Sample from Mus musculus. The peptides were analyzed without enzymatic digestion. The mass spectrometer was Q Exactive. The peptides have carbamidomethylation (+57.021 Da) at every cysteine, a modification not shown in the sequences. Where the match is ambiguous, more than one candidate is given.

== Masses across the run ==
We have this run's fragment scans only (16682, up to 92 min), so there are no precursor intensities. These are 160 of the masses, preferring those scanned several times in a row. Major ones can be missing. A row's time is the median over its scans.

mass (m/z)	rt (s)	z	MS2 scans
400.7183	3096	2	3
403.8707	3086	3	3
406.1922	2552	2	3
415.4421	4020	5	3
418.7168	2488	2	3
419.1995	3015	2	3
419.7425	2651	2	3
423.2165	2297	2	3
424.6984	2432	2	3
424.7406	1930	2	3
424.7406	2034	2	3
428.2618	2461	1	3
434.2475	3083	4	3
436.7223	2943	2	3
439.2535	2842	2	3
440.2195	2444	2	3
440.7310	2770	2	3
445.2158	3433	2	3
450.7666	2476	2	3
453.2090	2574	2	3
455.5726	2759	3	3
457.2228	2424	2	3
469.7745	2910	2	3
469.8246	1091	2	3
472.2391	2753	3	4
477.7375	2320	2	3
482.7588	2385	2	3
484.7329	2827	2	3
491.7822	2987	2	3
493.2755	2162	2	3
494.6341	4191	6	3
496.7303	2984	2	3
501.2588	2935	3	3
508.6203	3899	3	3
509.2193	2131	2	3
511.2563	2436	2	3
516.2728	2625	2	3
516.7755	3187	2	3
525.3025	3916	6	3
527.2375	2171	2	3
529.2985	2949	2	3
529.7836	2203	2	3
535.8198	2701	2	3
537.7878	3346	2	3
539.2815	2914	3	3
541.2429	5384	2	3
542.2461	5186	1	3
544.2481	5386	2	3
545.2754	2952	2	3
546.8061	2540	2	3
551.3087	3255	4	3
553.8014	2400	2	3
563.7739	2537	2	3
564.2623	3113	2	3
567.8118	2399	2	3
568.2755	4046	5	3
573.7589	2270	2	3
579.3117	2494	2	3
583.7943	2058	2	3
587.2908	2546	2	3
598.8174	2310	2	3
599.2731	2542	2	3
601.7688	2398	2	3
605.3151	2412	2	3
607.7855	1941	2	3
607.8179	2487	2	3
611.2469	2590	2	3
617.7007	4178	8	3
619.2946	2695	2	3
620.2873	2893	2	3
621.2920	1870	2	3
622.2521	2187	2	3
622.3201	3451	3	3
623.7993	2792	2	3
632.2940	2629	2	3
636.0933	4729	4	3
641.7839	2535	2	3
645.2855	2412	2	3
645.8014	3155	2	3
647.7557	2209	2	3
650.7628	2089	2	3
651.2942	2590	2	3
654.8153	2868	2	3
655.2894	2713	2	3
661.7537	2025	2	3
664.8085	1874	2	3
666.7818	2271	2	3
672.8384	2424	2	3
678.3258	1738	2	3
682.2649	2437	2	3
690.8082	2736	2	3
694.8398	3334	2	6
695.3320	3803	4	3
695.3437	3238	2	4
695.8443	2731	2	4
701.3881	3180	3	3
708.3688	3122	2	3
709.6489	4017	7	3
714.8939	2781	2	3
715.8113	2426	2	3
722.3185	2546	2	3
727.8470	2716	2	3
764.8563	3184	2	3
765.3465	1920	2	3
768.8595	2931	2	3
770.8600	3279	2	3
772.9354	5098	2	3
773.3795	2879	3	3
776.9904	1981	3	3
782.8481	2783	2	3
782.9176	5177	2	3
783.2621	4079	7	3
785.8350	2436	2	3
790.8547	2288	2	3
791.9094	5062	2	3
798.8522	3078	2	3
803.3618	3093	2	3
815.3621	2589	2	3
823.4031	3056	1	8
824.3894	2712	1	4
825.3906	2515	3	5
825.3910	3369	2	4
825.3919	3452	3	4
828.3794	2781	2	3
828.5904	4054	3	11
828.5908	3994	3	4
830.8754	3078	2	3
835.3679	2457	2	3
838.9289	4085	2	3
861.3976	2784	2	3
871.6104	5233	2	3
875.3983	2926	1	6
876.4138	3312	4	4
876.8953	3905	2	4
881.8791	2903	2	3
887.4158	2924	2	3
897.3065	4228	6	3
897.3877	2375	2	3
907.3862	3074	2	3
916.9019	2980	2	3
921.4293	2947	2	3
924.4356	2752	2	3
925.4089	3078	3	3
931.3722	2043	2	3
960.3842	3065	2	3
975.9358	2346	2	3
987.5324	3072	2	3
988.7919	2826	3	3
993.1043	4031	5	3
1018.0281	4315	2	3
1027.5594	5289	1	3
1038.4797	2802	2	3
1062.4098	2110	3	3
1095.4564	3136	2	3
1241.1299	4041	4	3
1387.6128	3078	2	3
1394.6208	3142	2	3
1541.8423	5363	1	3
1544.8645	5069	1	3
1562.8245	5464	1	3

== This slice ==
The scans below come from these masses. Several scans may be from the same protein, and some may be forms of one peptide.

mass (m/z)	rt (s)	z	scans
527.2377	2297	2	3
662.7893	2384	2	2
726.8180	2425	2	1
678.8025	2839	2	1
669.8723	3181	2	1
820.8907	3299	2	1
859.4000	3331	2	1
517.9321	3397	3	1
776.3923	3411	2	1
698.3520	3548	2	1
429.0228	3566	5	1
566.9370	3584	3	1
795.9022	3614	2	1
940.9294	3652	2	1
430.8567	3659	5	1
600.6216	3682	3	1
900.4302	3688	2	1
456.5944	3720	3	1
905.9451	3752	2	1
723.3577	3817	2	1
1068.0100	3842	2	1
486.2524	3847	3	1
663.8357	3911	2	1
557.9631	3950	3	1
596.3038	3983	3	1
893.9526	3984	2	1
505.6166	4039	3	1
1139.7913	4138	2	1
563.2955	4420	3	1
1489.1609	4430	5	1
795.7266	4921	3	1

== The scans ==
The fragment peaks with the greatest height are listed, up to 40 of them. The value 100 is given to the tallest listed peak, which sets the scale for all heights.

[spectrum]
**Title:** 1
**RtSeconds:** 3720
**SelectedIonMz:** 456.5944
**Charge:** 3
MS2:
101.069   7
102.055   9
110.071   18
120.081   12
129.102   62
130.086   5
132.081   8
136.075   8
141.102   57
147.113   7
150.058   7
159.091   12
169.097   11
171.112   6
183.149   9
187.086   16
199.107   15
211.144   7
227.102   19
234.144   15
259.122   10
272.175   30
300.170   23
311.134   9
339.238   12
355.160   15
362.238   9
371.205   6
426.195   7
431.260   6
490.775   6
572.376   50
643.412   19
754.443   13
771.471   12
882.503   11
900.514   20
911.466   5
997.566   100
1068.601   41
Best hit: LWAPEQAPLKSK
Probability: 99%
Protein: Destrin (Dstn, Q9R0P5)
Peak identities: [(101.069, "imm Q"), (102.055, "imm E"), (129.102, "y1-H2O"), (130.086, "y1-NH3"), (141.102, "int(AP-CO)"), (147.113, "y1"), (159.091, "imm W"), (169.097, "int(AP)"), (183.149, "int(PL-CO)"), (199.107, "int(PE-CO)"), (211.144, "int(PL)"), (227.102, "int(PE)"), (234.144, "y2"), (272.175, "a2"), (300.170, "b2"), (339.238, "int(PLK)"), (355.160, "int(PEQ)"), (362.238, "y3"), (371.205, "b3"), (426.195, "int(APEQ)"), (490.775, "y9-NH3 2+"), (572.376, "y5"), (643.412, "y6"), (754.443, "y7-NH3"), (771.471, "y7"), (882.503, "y8-H2O"), (900.514, "y8"), (997.566, "y9"), (1068.601, "y10")]

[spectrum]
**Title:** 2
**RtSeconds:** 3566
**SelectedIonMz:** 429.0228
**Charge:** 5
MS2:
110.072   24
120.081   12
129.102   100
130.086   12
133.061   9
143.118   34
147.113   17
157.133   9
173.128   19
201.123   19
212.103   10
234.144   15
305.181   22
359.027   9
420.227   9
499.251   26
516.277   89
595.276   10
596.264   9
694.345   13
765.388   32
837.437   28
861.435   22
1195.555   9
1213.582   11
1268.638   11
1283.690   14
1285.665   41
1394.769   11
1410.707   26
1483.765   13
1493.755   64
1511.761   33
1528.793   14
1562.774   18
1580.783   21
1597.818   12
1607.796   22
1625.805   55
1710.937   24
Best hit: GIKHEEAPGHRPTTNPNASK
Probability: 90%
Protein: Cysteine and glycine-rich protein 1 (Csrp1, P97315)
Peak identities: [(110.072, "imm H"), (129.102, "y1-H2O"), (130.086, "y1-NH3"), (143.118, "a2"), (147.113, "y1"), (212.103, "int(NP)"), (234.144, "y2"), (305.181, "y3"), (499.251, "y5-NH3"), (516.277, "y5"), (694.345, "b6"), (765.388, "b7"), (1483.765, "a14"), (1493.755, "b14-H2O"), (1511.761, "b14"), (1597.818, "a15"), (1607.796, "b15-H2O"), (1625.805, "b15")]

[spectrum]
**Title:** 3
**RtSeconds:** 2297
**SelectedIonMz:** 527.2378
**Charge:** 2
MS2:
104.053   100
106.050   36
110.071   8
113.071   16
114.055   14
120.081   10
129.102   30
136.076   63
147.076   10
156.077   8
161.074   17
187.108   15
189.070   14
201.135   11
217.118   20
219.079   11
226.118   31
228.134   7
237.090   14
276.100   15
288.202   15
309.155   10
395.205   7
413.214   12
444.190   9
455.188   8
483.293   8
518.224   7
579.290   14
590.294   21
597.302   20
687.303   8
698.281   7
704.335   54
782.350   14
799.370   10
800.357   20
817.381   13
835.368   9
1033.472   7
Best hit: [Acetyl]-ANKGPSYGMS
Probability: 99%
Protein: Transgelin (Tagln, P37804)
Peak identities: [(104.053, "imm M"), (106.050, "y1"), (114.055, "b1"), (136.076, "imm Y"), (161.074, "int(GM-CO)"), (189.070, "int(GM)"), (219.079, "y2-H2O"), (237.090, "y2"), (276.100, "y3-H2O"), (395.205, "b4-H2O"), (413.214, "b4"), (518.224, "p-H2O 2+"), (579.290, "b6-H2O"), (597.302, "b6"), (698.281, "y7"), (799.370, "b8-H2O"), (800.357, "b8-NH3"), (817.381, "b8")]

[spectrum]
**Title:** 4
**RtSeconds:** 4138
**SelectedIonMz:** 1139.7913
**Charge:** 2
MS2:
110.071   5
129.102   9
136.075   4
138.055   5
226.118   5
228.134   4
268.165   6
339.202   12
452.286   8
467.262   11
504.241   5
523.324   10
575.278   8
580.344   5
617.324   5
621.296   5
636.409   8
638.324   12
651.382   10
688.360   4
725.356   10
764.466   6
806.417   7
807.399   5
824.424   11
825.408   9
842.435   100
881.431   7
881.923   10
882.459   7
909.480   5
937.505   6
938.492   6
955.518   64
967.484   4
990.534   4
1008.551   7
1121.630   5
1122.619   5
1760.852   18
Best hit: no reliable match

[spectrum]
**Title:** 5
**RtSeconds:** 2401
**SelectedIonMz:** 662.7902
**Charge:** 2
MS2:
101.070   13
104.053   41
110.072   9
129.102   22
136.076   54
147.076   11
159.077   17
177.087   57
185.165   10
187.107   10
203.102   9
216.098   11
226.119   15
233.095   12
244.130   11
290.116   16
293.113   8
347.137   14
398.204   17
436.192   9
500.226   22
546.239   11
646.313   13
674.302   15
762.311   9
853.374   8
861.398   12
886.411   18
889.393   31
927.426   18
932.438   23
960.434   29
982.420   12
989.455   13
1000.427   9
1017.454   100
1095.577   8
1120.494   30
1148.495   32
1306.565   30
Best hit: MGSNRGASQAGMTG
Probability: 90%
Protein: Transgelin (Tagln, P37804)
Peak identities: [(101.070, "imm Q"), (104.053, "imm M"), (159.077, "y2-H2O"), (177.087, "y2"), (216.098, "int(SQ)"), (233.095, "int(MT)"), (290.116, "y3-H2O"), (347.137, "y4-H2O"), (436.192, "y5"), (500.226, "b11-H2O 2+"), (646.313, "a7"), (674.302, "b7"), (762.311, "y9-NH3"), (861.398, "a9"), (889.393, "b9"), (932.438, "a10"), (960.434, "b10"), (989.455, "a11"), (1000.427, "b11-NH3"), (1017.454, "b11"), (1120.494, "a12"), (1148.495, "b12")]

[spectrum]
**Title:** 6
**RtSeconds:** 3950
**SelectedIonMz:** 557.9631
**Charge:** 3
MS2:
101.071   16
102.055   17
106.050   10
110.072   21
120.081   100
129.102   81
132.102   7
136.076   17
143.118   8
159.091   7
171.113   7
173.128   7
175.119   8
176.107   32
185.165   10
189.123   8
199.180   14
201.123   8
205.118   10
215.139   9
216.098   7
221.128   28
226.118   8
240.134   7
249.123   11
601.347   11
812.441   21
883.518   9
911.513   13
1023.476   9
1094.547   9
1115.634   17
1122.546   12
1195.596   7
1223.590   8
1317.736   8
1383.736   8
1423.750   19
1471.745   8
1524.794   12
Best hit: FTDSQLQEGKHVIGL
Probability: 90%
Protein: Transgelin (Tagln, P37804)
Peak identities: [(101.071, "imm Q"), (102.055, "imm E"), (110.072, "imm H"), (120.081, "imm F"), (132.102, "y1"), (171.113, "y2-H2O"), (189.123, "y2"), (221.128, "a2"), (249.123, "b2"), (1423.750, "y13"), (1524.794, "y14")]

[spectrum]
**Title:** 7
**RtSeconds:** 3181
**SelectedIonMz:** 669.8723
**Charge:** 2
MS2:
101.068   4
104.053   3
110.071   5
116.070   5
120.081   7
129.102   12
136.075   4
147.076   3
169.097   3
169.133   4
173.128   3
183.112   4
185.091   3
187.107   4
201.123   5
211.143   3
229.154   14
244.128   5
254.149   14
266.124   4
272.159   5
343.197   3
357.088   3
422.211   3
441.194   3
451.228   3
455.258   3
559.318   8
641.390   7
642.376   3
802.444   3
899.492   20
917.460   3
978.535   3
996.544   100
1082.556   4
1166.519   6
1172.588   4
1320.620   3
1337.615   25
Best hit: VTAAPPSGVPSSIR
Probability: 90%
Protein: Diphosphoinositol polyphosphate phosphohydrolase 2 (Nudt4, Q8R2U6)
Peak identities: [(169.097, "int(AP)"), (173.128, "a2"), (183.112, "b2-H2O"), (185.091, "int(PS)"), (201.123, "b2"), (244.128, "int(TAA)"), (254.149, "b3-H2O"), (272.159, "b3"), (343.197, "b4"), (559.318, "y5"), (802.444, "y8"), (899.492, "y9"), (978.535, "y10-H2O"), (996.544, "y10")]

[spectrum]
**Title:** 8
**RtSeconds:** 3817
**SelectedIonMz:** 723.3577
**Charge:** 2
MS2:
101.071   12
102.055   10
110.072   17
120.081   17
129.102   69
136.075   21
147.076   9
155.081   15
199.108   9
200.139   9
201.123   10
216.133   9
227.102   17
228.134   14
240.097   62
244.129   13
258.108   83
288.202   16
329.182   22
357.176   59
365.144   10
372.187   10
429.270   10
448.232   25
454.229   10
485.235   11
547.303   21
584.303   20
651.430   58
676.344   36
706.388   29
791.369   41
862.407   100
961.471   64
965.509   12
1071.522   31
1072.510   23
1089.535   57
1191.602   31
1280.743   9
Best hit: [Acetyl]-ASGVQVADEVCRI
Probability: 99%
Protein: Destrin (Dstn, Q9R0P5)
Peak identities: [(101.071, "imm Q"), (102.055, "imm E"), (200.139, "int(VQ-CO)"), (228.134, "int(VQ)"), (240.097, "b3-H2O"), (244.129, "int(SGV)"), (258.108, "b3"), (288.202, "y2"), (329.182, "a4"), (357.176, "b4"), (372.187, "int(SGVQ)"), (448.232, "y3"), (485.235, "b5"), (547.303, "y4"), (584.303, "b6"), (676.344, "y5"), (791.369, "y6"), (862.407, "y7"), (961.471, "y8"), (1071.522, "y9-H2O"), (1072.510, "y9-NH3"), (1089.535, "y9")]

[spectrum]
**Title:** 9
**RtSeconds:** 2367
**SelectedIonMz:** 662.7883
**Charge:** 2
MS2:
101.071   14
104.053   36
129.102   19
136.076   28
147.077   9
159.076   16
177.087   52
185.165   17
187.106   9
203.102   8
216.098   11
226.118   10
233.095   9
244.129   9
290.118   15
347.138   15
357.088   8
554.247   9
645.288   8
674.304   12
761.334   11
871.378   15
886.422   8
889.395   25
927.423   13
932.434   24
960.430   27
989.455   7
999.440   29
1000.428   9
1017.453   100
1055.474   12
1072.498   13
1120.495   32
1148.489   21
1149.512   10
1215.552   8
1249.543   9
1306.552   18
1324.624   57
The same precursor as scan 5. Shared peaks include scan 5's b7, b9, b10, b11, b12 and y2.
Best hit: MGSNRGASQAGMTG
Probability: 99%
Protein: Transgelin (Tagln, P37804)
Peak identities: [(101.071, "imm Q"), (104.053, "imm M"), (159.076, "y2-H2O"), (177.087, "y2"), (216.098, "int(SQ)"), (233.095, "int(MT)"), (290.118, "y3-H2O"), (347.138, "y4-H2O"), (674.304, "b7"), (761.334, "b8"), (871.378, "b9-H2O"), (889.395, "b9"), (932.434, "a10"), (960.430, "b10"), (989.455, "a11"), (999.440, "b11-H2O"), (1000.428, "b11-NH3"), (1017.453, "b11"), (1120.495, "a12"), (1148.489, "b12"), (1249.543, "b13")]

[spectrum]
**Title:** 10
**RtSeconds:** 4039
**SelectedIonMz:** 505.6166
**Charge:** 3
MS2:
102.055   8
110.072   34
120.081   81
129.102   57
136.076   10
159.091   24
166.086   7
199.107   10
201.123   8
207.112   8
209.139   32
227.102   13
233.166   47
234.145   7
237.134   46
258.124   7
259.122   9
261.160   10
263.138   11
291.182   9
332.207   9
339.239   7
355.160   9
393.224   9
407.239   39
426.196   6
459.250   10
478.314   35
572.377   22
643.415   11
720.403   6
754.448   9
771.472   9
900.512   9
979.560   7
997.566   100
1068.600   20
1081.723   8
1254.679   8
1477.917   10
Relative to scan 1, this peptide measures about 147.07 Da heavier. The peaks in common include that scan's y2, y5, y6, y7, y8, y9 and y10.
Best hit: FLWAPEQAPLKSK
Probability: 99%
Protein: Destrin (Dstn, Q9R0P5)
Peak identities: [(102.055, "imm E"), (120.081, "imm F"), (129.102, "y1-H2O"), (159.091, "imm W"), (199.107, "int(PE-CO)"), (227.102, "int(PE)"), (233.166, "a2"), (234.145, "y2"), (258.124, "int(WA)"), (261.160, "b2"), (339.239, "int(PLK)"), (355.160, "int(PEQ)"), (426.196, "int(APEQ)"), (572.377, "y5"), (643.415, "y6"), (754.448, "y7-NH3"), (771.472, "y7"), (900.512, "y8"), (979.560, "y9-H2O"), (997.566, "y9"), (1068.600, "y10"), (1254.679, "y11")]

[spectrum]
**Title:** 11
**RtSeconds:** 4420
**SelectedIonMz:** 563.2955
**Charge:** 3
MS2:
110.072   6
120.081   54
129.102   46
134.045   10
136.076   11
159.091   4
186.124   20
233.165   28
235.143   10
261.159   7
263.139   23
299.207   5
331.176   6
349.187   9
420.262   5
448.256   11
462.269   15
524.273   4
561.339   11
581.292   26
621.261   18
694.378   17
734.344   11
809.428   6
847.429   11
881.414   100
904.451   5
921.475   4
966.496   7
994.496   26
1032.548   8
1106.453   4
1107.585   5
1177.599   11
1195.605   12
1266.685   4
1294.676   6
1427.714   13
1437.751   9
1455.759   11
Best hit: FLFRDSDILGKYVD
Probability: 99%
Protein: 10 kDa heat shock protein, mitochondrial (Hspe1, Q64433)
Peak identities: [(120.081, "imm F"), (134.045, "y1"), (136.076, "imm Y"), (186.124, "int(GK)"), (233.165, "a2"), (235.143, "int(YV-CO)"), (261.159, "b2"), (263.139, "int(YV)"), (299.207, "int(LGK)"), (331.176, "b5-H2O 2+"), (349.187, "int(GKY)"), (448.256, "int(GKYV)"), (462.269, "int(LGKY)"), (524.273, "y4"), (581.292, "y5"), (694.378, "y6"), (881.414, "b7"), (994.496, "b8"), (1107.585, "b9"), (1427.714, "y12"), (1437.751, "b12-H2O"), (1455.759, "b12")]

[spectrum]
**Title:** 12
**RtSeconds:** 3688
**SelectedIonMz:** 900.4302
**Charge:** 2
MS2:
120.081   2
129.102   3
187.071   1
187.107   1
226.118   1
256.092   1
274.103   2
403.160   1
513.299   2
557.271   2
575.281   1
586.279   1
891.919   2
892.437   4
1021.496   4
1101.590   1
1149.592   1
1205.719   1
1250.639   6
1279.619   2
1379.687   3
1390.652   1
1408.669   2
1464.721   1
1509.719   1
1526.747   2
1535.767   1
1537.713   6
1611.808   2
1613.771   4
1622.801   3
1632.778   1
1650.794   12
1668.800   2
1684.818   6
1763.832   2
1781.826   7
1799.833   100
Best hit: DASFETKESRKEELM
Probability: 99%
Protein: Destrin (Dstn, Q9R0P5)
Peak identities: [(120.081, "imm F"), (187.071, "b2"), (256.092, "b3-H2O"), (274.103, "b3"), (403.160, "b4-H2O"), (891.919, "p-NH3 2+"), (1021.496, "y8"), (1149.592, "y9"), (1250.639, "y10"), (1279.619, "b11"), (1379.687, "y11"), (1390.652, "b12-H2O"), (1408.669, "b12"), (1509.719, "y12-NH3"), (1526.747, "y12"), (1537.713, "b13"), (1613.771, "y13"), (1622.801, "a14"), (1632.778, "b14-H2O"), (1650.794, "b14"), (1684.818, "y14"), (1799.833, "p")]

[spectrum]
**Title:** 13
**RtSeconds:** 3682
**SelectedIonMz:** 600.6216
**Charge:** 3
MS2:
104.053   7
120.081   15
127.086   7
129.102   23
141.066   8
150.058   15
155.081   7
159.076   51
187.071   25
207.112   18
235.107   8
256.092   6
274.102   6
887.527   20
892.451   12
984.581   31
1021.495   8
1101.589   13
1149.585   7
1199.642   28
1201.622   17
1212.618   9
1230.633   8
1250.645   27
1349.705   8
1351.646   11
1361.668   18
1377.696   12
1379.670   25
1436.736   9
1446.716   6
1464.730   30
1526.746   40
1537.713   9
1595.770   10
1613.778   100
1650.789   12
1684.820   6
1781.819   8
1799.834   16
Same neutral mass as scan 12, at another charge and at about the same time. Recurring here: that scan's b14, y8, y9, y10, y11, y12, y13 and y14.
Best hit: DASFETKESRKEELM
Probability: 99%
Protein: Destrin (Dstn, Q9R0P5)
Peak identities: [(104.053, "imm M"), (120.081, "imm F"), (150.058, "y1"), (159.076, "a2"), (187.071, "b2"), (207.112, "int(SF-CO)"), (235.107, "int(SF)"), (256.092, "b3-H2O"), (274.102, "b3"), (892.451, "y7"), (1021.495, "y8"), (1149.585, "y9"), (1250.645, "y10"), (1361.668, "y11-H2O"), (1379.670, "y11"), (1526.746, "y12"), (1537.713, "b13"), (1595.770, "y13-H2O"), (1613.778, "y13"), (1650.789, "b14"), (1684.820, "y14"), (1799.834, "p")]

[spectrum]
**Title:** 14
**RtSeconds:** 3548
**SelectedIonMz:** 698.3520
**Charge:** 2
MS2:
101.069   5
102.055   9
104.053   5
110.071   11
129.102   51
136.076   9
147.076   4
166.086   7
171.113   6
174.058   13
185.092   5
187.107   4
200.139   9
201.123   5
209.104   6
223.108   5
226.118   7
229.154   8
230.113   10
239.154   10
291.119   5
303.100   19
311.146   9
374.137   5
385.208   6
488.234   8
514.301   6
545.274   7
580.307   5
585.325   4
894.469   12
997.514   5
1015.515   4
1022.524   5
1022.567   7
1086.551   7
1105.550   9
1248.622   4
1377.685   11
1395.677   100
Best hit: [Acetyl]-MEAKGGTVKAASGF
Probability: 99%
Protein: Annexin A4 (Anxa4, P97429)
Peak identities: [(102.055, "imm E"), (104.053, "imm M"), (166.086, "y1"), (174.058, "b1"), (223.108, "y2"), (230.113, "int(AAS)"), (303.100, "b2"), (374.137, "b3"), (580.307, "y6"), (894.469, "y10"), (997.514, "b10-H2O"), (1015.515, "b10"), (1022.567, "y11"), (1086.551, "b11")]

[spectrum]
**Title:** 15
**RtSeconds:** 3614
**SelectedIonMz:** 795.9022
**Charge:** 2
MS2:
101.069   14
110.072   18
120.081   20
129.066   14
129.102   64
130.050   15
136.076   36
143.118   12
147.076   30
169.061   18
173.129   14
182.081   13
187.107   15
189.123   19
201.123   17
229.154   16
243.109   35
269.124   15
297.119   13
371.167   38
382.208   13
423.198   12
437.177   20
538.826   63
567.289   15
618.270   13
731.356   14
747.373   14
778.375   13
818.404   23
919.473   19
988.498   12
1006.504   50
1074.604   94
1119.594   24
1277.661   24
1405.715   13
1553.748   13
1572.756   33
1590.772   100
Best hit: GQGAGTLSTDKGESLGI
Probability: 99%
Protein: Cysteine and glycine-rich protein 1 (Csrp1, P97315)
Peak identities: [(169.061, "b2-NH3"), (189.123, "y2"), (243.109, "b3"), (297.119, "b4-NH3"), (371.167, "b5"), (567.289, "b7-H2O"), (919.473, "y9"), (988.498, "y10-H2O"), (1006.504, "y10"), (1119.594, "y11"), (1277.661, "y13"), (1405.715, "y15")]

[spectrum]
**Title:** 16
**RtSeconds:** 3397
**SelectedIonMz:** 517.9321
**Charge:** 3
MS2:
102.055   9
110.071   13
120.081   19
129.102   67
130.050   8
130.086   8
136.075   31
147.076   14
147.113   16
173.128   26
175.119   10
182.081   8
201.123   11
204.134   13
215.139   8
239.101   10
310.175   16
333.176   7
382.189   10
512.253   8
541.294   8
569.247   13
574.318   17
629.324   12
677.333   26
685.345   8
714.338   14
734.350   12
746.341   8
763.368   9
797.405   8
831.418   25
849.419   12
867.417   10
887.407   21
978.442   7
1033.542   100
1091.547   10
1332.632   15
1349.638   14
Best hit: KRDFTDSQLQEGK
Probability: 99%
Protein: Transgelin (Tagln, P37804)
Peak identities: [(102.055, "imm E"), (120.081, "imm F"), (129.102, "y1-H2O"), (130.086, "y1-NH3"), (147.113, "y1"), (204.134, "y2"), (333.176, "y3"), (382.189, "b6 2+"), (512.253, "p-NH3 3+"), (574.318, "y5"), (685.345, "y6-NH3"), (746.341, "b6-NH3"), (763.368, "b6"), (887.407, "y8-NH3"), (1091.547, "b9")]

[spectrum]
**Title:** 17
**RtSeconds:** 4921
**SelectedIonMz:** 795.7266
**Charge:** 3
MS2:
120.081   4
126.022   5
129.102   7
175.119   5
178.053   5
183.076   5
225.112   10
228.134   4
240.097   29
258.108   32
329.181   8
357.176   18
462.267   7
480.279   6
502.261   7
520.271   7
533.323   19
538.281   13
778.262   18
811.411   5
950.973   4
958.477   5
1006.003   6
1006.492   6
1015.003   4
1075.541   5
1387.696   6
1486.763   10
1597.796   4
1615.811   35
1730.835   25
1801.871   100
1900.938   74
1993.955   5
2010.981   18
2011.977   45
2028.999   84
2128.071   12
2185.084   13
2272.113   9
Against scan 8, this peptide measures about 939.46 Da heavier. Recurring here: scan 8's b3 and b4. Shifted by that mass: that scan's y3 to 1387.696 (y10 here), y4 to 1486.763 (y11 here), y5 to 1615.811 (y12 here), y6 to 1730.835 (y13 here), y7 to 1801.871 (y14 here).
Best hit: [Acetyl]-ASGVQVADEVCRIFYDMKVR
Probability: 99%
Protein: Destrin (Dstn, Q9R0P5)
Peak identities: [(120.081, "imm F"), (175.119, "y1"), (183.076, "b2-H2O"), (228.134, "int(VQ)"), (240.097, "b3-H2O"), (258.108, "b3"), (329.181, "a4"), (357.176, "b4"), (533.323, "y4"), (811.411, "y6"), (950.973, "y15 2+"), (958.477, "y7"), (1006.003, "y16-H2O 2+"), (1006.492, "y16-NH3 2+"), (1015.003, "y16 2+"), (1387.696, "y10"), (1486.763, "y11"), (1597.796, "y12-H2O"), (1615.811, "y12"), (1730.835, "y13"), (1801.871, "y14"), (1900.938, "y15"), (2010.981, "y16-H2O"), (2011.977, "y16-NH3"), (2028.999, "y16"), (2128.071, "y17"), (2185.084, "y18"), (2272.113, "y19")]

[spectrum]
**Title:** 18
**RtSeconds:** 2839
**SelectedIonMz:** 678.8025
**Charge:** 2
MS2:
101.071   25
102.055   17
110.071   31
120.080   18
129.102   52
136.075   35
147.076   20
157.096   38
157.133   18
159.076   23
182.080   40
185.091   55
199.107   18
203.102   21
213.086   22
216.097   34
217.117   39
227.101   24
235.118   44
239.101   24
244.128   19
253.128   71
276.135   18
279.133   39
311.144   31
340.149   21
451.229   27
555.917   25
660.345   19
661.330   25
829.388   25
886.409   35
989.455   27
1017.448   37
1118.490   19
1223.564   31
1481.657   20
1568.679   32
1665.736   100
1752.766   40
Best hit: GSNRGASQAGMTGY
Probability: 90%
Protein: Transgelin (Tagln, P37804)
Peak identities: [(101.071, "imm Q"), (136.075, "imm Y"), (182.080, "y1"), (239.101, "y2"), (340.149, "y3"), (829.388, "b9"), (886.409, "b10"), (989.455, "a11"), (1017.448, "b11"), (1118.490, "b12")]

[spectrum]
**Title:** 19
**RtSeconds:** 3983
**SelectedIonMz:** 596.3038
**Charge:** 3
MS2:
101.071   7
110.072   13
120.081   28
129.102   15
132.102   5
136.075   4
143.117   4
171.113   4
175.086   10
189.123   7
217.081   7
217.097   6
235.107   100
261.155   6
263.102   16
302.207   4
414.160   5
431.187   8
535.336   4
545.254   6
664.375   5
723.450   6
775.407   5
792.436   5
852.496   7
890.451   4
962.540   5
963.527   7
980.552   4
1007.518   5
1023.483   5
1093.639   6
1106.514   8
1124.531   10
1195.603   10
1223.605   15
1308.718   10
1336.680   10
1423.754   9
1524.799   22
Relative to scan 6, this peptide measures about 115.02 Da heavier. The peaks in common include scan 6's y1, y2, y13 and y14.
Best hit: DFTDSQLQEGKHVIGL
Probability: 99%
Protein: Transgelin (Tagln, P37804)
Peak identities: [(101.071, "imm Q"), (110.072, "imm H"), (120.081, "imm F"), (132.102, "y1"), (171.113, "y2-H2O"), (189.123, "y2"), (217.081, "int(TD)"), (235.107, "a2"), (263.102, "b2"), (302.207, "y3"), (723.450, "y7"), (852.496, "y8"), (962.540, "y9-H2O"), (963.527, "y9-NH3"), (980.552, "y9"), (1093.639, "y10"), (1308.718, "y12"), (1423.754, "y13"), (1524.799, "y14")]

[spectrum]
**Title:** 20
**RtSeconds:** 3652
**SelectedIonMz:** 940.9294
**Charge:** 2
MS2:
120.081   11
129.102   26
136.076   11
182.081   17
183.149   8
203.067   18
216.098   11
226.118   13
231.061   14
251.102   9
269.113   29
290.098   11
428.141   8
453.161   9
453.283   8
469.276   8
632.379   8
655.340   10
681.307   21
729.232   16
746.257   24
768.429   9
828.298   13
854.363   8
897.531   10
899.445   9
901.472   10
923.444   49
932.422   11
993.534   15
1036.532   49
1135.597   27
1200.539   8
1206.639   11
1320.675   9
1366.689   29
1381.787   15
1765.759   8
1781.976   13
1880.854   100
Best hit: DDSQDNAVLKGGPLSDSY
Probability: 99%
Protein: Carbonic anhydrase 2 (Ca2, P00920)
Peak identities: [(136.076, "imm Y"), (182.081, "y1"), (203.067, "a2"), (216.098, "int(SQ)"), (231.061, "b2"), (251.102, "y2-H2O"), (269.113, "y2"), (290.098, "a3"), (428.141, "b4-H2O"), (453.161, "y4-H2O"), (681.307, "y6"), (729.232, "b7-NH3"), (746.257, "b7"), (828.298, "b8-NH3"), (923.444, "y9"), (932.422, "p-NH3 2+"), (1036.532, "y10"), (1135.597, "y11"), (1200.539, "b12"), (1206.639, "y12"), (1320.675, "y13"), (1880.854, "p")]

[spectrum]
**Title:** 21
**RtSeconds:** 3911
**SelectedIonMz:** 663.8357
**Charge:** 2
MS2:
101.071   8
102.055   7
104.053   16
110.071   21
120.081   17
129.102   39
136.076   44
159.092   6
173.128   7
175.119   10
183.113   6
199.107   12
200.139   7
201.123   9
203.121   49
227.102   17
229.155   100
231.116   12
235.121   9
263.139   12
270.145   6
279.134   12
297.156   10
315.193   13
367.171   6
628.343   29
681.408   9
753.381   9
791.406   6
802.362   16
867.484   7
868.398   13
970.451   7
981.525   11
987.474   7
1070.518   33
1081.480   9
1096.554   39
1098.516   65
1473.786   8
Best hit: MVDNWRPAQPL
Probability: 99%
Protein: Carbonic anhydrase 2 (Ca2, P00920)
Peak identities: [(101.071, "imm Q"), (104.053, "imm M"), (159.092, "imm W"), (203.121, "a2"), (229.155, "y2"), (231.116, "b2"), (297.156, "int(PAQ)"), (681.408, "y6"), (802.362, "b6"), (867.484, "y7"), (970.451, "b8"), (981.525, "y8"), (1070.518, "a9"), (1081.480, "b9-NH3"), (1096.554, "y9"), (1098.516, "b9")]

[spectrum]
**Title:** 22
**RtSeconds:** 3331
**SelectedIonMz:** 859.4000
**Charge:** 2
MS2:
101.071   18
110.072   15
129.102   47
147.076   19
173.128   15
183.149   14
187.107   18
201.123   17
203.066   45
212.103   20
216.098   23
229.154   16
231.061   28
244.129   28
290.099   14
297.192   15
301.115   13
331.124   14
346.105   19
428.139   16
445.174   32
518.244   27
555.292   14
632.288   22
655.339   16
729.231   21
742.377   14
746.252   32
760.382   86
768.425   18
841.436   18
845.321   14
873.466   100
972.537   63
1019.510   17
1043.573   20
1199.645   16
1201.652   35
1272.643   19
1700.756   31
Relative to scan 20, this peptide measures about 163.06 Da lighter. Shared peaks include that scan's b2 and b7. Moved by the same mass: scan 20's y6 to 518.244 (y5 here), y9 to 760.382 (y8 here), y10 to 873.466 (y9 here), y11 to 972.537 (y10 here), y12 to 1043.573 (y11 here).
Best hit: DDSQDNAVLKGGPLSDS
Probability: 99%
Protein: Carbonic anhydrase 2 (Ca2, P00920)
Peak identities: [(101.071, "imm Q"), (173.128, "int(LS-CO)"), (201.123, "int(LS)"), (203.066, "a2"), (212.103, "int(GGP)"), (216.098, "int(SQ)"), (231.061, "b2"), (290.099, "a3"), (301.115, "int(DNA)"), (331.124, "int(DSQ)"), (428.139, "b4-H2O"), (518.244, "y5"), (632.288, "y7"), (729.231, "b7-NH3"), (742.377, "y8-H2O"), (746.252, "b7"), (760.382, "y8"), (845.321, "b8"), (873.466, "y9"), (972.537, "y10"), (1043.573, "y11"), (1272.643, "y13")]

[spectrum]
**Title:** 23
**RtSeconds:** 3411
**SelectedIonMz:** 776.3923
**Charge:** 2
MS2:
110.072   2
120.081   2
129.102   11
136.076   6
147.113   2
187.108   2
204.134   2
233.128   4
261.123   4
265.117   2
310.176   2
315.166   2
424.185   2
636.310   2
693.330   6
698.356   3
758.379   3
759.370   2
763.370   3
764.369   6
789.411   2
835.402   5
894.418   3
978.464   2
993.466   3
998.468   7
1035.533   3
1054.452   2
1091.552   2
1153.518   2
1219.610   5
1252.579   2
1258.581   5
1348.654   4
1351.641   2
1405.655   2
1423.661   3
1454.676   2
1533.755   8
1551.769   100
Same neutral mass as scan 16, at another charge and at about the same time. The peaks in common include that scan's b6, b9, y1 and y2.
Best hit: KRDFTDSQLQEGK
Probability: 90%
Protein: Transgelin (Tagln, P37804)
Peak identities: [(120.081, "imm F"), (129.102, "y1-H2O"), (147.113, "y1"), (187.108, "y2-NH3"), (204.134, "y2"), (315.166, "y3-H2O"), (763.370, "b6"), (789.411, "y7"), (978.464, "b8"), (1091.552, "b9"), (1219.610, "b10"), (1348.654, "b11"), (1405.655, "b12"), (1423.661, "y12"), (1551.769, "p")]

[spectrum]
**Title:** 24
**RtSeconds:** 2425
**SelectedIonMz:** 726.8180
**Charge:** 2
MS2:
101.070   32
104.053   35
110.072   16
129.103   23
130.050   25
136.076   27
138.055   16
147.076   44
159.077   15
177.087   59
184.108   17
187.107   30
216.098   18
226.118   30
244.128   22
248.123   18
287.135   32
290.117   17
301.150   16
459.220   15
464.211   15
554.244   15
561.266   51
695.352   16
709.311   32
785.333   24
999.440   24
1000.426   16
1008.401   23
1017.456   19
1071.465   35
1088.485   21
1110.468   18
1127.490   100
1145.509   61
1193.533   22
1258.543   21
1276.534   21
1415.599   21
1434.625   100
Compared with scan 5, this peptide measures about 128.06 Da heavier. Shared peaks include scan 5's y2. Moved by the same mass: that scan's b9 to 1017.456 (b10 here), b10 to 1088.485 (b11 here), b11 to 1145.509 (b12 here), b12 to 1276.534 (b13 here).
Best hit: QMGSNRGASQAGMTG
Probability: 90%
Protein: Transgelin (Tagln, P37804)
Peak identities: [(101.070, "a1"), (104.053, "imm M"), (159.077, "y2-H2O"), (177.087, "y2"), (216.098, "int(SQ)"), (287.135, "int(ASQ)"), (290.117, "y3-H2O"), (459.220, "y10-H2O 2+"), (785.333, "b8-NH3"), (999.440, "b10-H2O"), (1000.426, "b10-NH3"), (1017.456, "b10"), (1071.465, "b11-NH3"), (1088.485, "b11"), (1127.490, "b12-H2O"), (1145.509, "b12"), (1193.533, "y13"), (1258.543, "b13-H2O"), (1276.534, "b13")]

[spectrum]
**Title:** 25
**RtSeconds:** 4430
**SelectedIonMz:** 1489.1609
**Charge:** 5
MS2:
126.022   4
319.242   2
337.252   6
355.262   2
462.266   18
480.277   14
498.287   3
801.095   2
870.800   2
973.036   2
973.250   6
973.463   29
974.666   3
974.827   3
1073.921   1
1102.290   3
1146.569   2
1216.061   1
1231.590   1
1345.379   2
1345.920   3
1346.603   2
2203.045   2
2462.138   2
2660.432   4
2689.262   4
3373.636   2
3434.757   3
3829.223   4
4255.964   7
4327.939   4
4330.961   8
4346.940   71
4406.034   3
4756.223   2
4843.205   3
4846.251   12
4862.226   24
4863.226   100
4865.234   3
Best hit: unknown

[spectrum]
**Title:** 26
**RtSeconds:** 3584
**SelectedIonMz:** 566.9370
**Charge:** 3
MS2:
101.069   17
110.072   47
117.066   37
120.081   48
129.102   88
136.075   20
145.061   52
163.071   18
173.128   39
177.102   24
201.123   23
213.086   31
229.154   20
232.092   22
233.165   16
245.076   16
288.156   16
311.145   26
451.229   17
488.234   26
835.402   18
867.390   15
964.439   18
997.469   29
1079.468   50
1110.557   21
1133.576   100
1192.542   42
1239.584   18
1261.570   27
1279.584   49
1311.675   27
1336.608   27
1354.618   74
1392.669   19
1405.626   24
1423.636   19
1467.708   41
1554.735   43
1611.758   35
Best hit: SGSLDELSERHPDLSG
Probability: 99%
Protein: Fibrinogen alpha chain (Fga, E9PV24)
Peak identities: [(110.072, "imm H"), (117.066, "a2"), (145.061, "b2"), (163.071, "y2"), (173.128, "int(SL-CO)"), (201.123, "int(SL)"), (213.086, "int(PD)"), (232.092, "b3"), (245.076, "int(DE)"), (488.234, "y5"), (997.469, "y9"), (1110.557, "y10"), (1239.584, "y11"), (1336.608, "y12-H2O"), (1354.618, "y12"), (1405.626, "b13-H2O"), (1423.636, "b13"), (1467.708, "y13"), (1554.735, "y14"), (1611.758, "y15")]

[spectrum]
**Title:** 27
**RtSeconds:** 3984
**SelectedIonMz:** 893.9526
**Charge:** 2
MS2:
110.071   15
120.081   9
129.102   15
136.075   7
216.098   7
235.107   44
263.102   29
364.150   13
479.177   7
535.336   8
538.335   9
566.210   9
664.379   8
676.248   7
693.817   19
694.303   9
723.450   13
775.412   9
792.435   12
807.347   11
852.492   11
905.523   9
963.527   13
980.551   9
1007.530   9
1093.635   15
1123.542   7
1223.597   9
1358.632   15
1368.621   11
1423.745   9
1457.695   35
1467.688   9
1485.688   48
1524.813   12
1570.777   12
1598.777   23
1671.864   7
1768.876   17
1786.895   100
Same neutral mass as scan 19, at another charge and at about the same time. Recurring here: that scan's b2, y7, y8, y9, y10 and y13.
Best hit: DFTDSQLQEGKHVIGL
Probability: 99%
Protein: Transgelin (Tagln, P37804)
Peak identities: [(110.071, "imm H"), (120.081, "imm F"), (216.098, "int(SQ)"), (235.107, "a2"), (263.102, "b2"), (364.150, "b3"), (479.177, "b4"), (538.335, "y5"), (566.210, "b5"), (693.817, "b12 2+"), (723.450, "y7"), (807.347, "b7"), (852.492, "y8"), (963.527, "y9-NH3"), (980.551, "y9"), (1093.635, "y10"), (1368.621, "b12-H2O"), (1423.745, "y13"), (1457.695, "a13"), (1467.688, "b13-H2O"), (1485.688, "b13"), (1570.777, "a14"), (1598.777, "b14"), (1671.864, "y15"), (1786.895, "p")]

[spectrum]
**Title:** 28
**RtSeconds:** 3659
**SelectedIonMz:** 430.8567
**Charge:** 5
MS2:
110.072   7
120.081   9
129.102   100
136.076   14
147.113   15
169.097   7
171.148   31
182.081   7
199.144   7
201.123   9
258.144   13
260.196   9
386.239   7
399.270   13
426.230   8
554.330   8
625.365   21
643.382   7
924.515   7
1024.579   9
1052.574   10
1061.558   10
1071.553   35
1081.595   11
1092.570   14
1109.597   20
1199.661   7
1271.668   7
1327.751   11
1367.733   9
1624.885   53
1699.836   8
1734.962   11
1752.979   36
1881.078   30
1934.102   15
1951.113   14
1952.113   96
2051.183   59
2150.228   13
Best hit: VVAKKPAEKKPTTEEKKPAA
Probability: 99%
Protein: Large ribosomal subunit protein uL4 (Rpl4, Q9D8E6)
Peak identities: [(169.097, "int(PA)"), (171.148, "a2"), (199.144, "b2"), (258.144, "y3"), (386.239, "y4"), (554.330, "int(PAEKK)"), (625.365, "y6-H2O"), (643.382, "y6"), (1199.661, "y11"), (1327.751, "y12"), (1624.885, "y15"), (1734.962, "y16-H2O"), (1752.979, "y16"), (1881.078, "y17"), (1934.102, "y18-H2O"), (1952.113, "y18"), (2051.183, "y19")]

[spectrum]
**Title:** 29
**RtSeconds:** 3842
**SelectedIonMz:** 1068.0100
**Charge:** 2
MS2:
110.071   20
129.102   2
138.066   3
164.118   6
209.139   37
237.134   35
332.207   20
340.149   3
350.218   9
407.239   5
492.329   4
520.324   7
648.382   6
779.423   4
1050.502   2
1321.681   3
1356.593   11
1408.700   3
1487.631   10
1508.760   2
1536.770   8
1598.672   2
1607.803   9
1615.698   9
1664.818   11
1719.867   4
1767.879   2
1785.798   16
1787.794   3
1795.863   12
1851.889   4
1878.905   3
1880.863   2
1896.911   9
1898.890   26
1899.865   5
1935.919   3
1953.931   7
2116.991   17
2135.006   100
Compared with scan 18, the neutral mass is about 778.41 Da heavier. Shared peaks include scan 18's y3. Shifted by that mass: scan 18's b9 to 1607.803 (b16 here), b10 to 1664.818 (b17 here), b11 to 1795.863 (b18 here), b12 to 1896.911 (b19 here).
Best hit: HVIGLQMGSNRGASQAGMTGY
Probability: 99%
Protein: Transgelin (Tagln, P37804)
Peak identities: [(110.071, "imm H"), (209.139, "a2"), (237.134, "b2"), (332.207, "b3-H2O"), (340.149, "y3"), (350.218, "b3"), (407.239, "b4"), (492.329, "a5"), (520.324, "b5"), (648.382, "b6"), (779.423, "b7"), (1321.681, "b13"), (1356.593, "y14"), (1408.700, "b14"), (1487.631, "y15"), (1536.770, "b15"), (1598.672, "y16-NH3"), (1607.803, "b16"), (1615.698, "y16"), (1664.818, "b17"), (1767.879, "a18"), (1785.798, "y18"), (1795.863, "b18"), (1878.905, "b19-H2O"), (1880.863, "y19-H2O"), (1896.911, "b19"), (1898.890, "y19"), (1935.919, "b20-H2O"), (1953.931, "b20"), (2135.006, "p")]

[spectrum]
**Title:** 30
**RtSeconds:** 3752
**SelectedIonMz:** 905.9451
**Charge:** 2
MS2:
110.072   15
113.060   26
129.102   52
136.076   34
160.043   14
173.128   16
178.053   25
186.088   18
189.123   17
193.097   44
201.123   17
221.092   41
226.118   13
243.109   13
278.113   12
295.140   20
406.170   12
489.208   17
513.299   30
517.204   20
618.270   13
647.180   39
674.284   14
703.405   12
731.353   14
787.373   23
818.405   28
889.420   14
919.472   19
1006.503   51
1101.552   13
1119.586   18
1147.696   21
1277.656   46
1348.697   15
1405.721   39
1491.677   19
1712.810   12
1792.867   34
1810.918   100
Compared with scan 15, this peptide measures about 220.09 Da heavier. Recurring here: scan 15's y2, y9, y10, y11, y13 and y15.
Best hit: GYGQGAGTLSTDKGESLGI
Probability: 99%
Protein: Cysteine and glycine-rich protein 1 (Csrp1, P97315)
Peak identities: [(136.076, "imm Y"), (173.128, "int(LS-CO)"), (186.088, "int(GQ)"), (189.123, "y2"), (193.097, "a2"), (201.123, "int(LS)"), (221.092, "b2"), (243.109, "int(GQG)"), (278.113, "b3"), (406.170, "b4"), (517.204, "b6-NH3"), (674.284, "b8-H2O"), (787.373, "b9-H2O"), (919.472, "y9"), (1006.503, "y10"), (1119.586, "y11"), (1277.656, "y13"), (1348.697, "y14"), (1405.721, "y15"), (1491.677, "b16-H2O")]

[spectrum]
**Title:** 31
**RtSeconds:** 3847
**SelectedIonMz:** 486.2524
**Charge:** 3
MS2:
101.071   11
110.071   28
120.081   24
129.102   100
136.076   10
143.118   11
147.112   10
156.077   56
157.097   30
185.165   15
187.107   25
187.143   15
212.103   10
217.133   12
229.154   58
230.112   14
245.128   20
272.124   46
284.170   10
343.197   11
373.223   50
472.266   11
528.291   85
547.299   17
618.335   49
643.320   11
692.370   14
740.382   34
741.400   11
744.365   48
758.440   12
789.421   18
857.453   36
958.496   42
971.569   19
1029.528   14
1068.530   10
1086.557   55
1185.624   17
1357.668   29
Best hit: VGDVGATITDPFKH
Probability: 99%
Protein: Destrin (Dstn, Q9R0P5)
Peak identities: [(110.071, "imm H"), (120.081, "imm F"), (129.102, "a2"), (156.077, "y1"), (157.097, "b2"), (212.103, "int(GAT-H2O)"), (217.133, "int(PF-CO)"), (230.112, "int(GAT)"), (245.128, "int(PF)"), (272.124, "b3"), (284.170, "y2"), (343.197, "int(GATI)"), (373.223, "int(PFK)"), (528.291, "y4"), (643.320, "y5"), (744.365, "y6"), (857.453, "y7"), (958.496, "y8"), (1029.528, "y9"), (1086.557, "y10"), (1185.624, "y11"), (1357.668, "y13")]

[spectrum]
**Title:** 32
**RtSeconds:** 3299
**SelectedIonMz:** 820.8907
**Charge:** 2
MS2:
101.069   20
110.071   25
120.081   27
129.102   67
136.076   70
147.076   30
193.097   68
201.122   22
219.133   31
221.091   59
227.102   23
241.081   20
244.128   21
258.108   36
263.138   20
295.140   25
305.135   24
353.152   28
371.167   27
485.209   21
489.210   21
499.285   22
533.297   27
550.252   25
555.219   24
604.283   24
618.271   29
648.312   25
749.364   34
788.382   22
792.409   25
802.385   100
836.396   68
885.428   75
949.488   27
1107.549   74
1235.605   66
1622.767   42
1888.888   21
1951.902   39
Relative to scan 30, this peptide measures about 170.11 Da lighter. Shared peaks include that scan's b2. Moved by the same mass: scan 30's y9 to 749.364 (y7 here), y10 to 836.396 (y8 here), y11 to 949.488 (y9 here), y13 to 1107.549 (y11 here), y15 to 1235.605 (y13 here).
Best hit: GYGQGAGTLSTDKGESL
Probability: 99%
Protein: Cysteine and glycine-rich protein 1 (Csrp1, P97315)
Peak identities: [(101.069, "imm Q"), (136.076, "imm Y"), (193.097, "a2"), (201.122, "y2-H2O"), (219.133, "y2"), (221.091, "b2"), (533.297, "y5"), (648.312, "y6"), (749.364, "y7"), (836.396, "y8"), (949.488, "y9"), (1107.549, "y11"), (1235.605, "y13")]

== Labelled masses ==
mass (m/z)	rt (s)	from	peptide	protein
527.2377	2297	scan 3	[Acetyl]-ANKGPSYGMS	Tagln
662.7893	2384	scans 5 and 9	MGSNRGASQAGMTG	Tagln
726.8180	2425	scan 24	QMGSNRGASQAGMTG	Tagln
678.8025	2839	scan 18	GSNRGASQAGMTGY	Tagln
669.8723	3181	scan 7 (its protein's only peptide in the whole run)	VTAAPPSGVPSSIR	Nudt4 (rests on one peptide)
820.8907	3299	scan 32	GYGQGAGTLSTDKGESL	Csrp1
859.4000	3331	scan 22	DDSQDNAVLKGGPLSDS	Ca2
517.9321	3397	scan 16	KRDFTDSQLQEGK	Tagln
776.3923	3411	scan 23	KRDFTDSQLQEGK	Tagln
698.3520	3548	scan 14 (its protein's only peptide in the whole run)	[Acetyl]-MEAKGGTVKAASGF	Anxa4 (rests on one peptide)
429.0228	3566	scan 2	GIKHEEAPGHRPTTNPNASK	Csrp1
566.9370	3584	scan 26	SGSLDELSERHPDLSG	Fga
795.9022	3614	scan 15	GQGAGTLSTDKGESLGI	Csrp1
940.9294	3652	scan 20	DDSQDNAVLKGGPLSDSY	Ca2
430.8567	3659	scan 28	VVAKKPAEKKPTTEEKKPAA	Rpl4
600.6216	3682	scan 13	DASFETKESRKEELM	Dstn
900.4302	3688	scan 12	DASFETKESRKEELM	Dstn
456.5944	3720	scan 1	LWAPEQAPLKSK	Dstn
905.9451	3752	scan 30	GYGQGAGTLSTDKGESLGI	Csrp1
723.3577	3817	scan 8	[Acetyl]-ASGVQVADEVCRI	Dstn
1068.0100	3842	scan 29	HVIGLQMGSNRGASQAGMTGY	Tagln
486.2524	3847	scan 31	VGDVGATITDPFKH	Dstn
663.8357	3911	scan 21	MVDNWRPAQPL	Ca2
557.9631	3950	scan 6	FTDSQLQEGKHVIGL	Tagln
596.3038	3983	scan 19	DFTDSQLQEGKHVIGL	Tagln
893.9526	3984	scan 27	DFTDSQLQEGKHVIGL	Tagln
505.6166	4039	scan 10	FLWAPEQAPLKSK	Dstn
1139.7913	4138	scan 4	unassigned	-
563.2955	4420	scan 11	FLFRDSDILGKYVD	Hspe1
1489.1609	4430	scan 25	unassigned	-
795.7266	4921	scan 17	[Acetyl]-ASGVQVADEVCRIFYDMKVR	Dstn

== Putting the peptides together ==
- Scans 1, 8, 10, 12, 13, 17 and 31: 6 peptides of Destrin (Dstn, Q9R0P5). These scans cover residues 2-21, 57-70, 86-100 and 102-114 of its 165 residues.
- Scans 2, 15, 30 and 32: 4 peptides of Cysteine and glycine-rich protein 1 (Csrp1, P97315). These scans cover residues 72-108 of its 193 residues.
- Scans 3, 5, 6, 9, 16, 18, 19, 23, 24, 27 and 29: 8 peptides of Transgelin (Tagln, P37804). These scans cover residues 2-11 and 160-193 of its 201 residues.
- Scans 20, 21 and 22: 3 peptides of Carbonic anhydrase 2 (Ca2, P00920). These scans cover residues 71-88 and 240-250 of its 260 residues.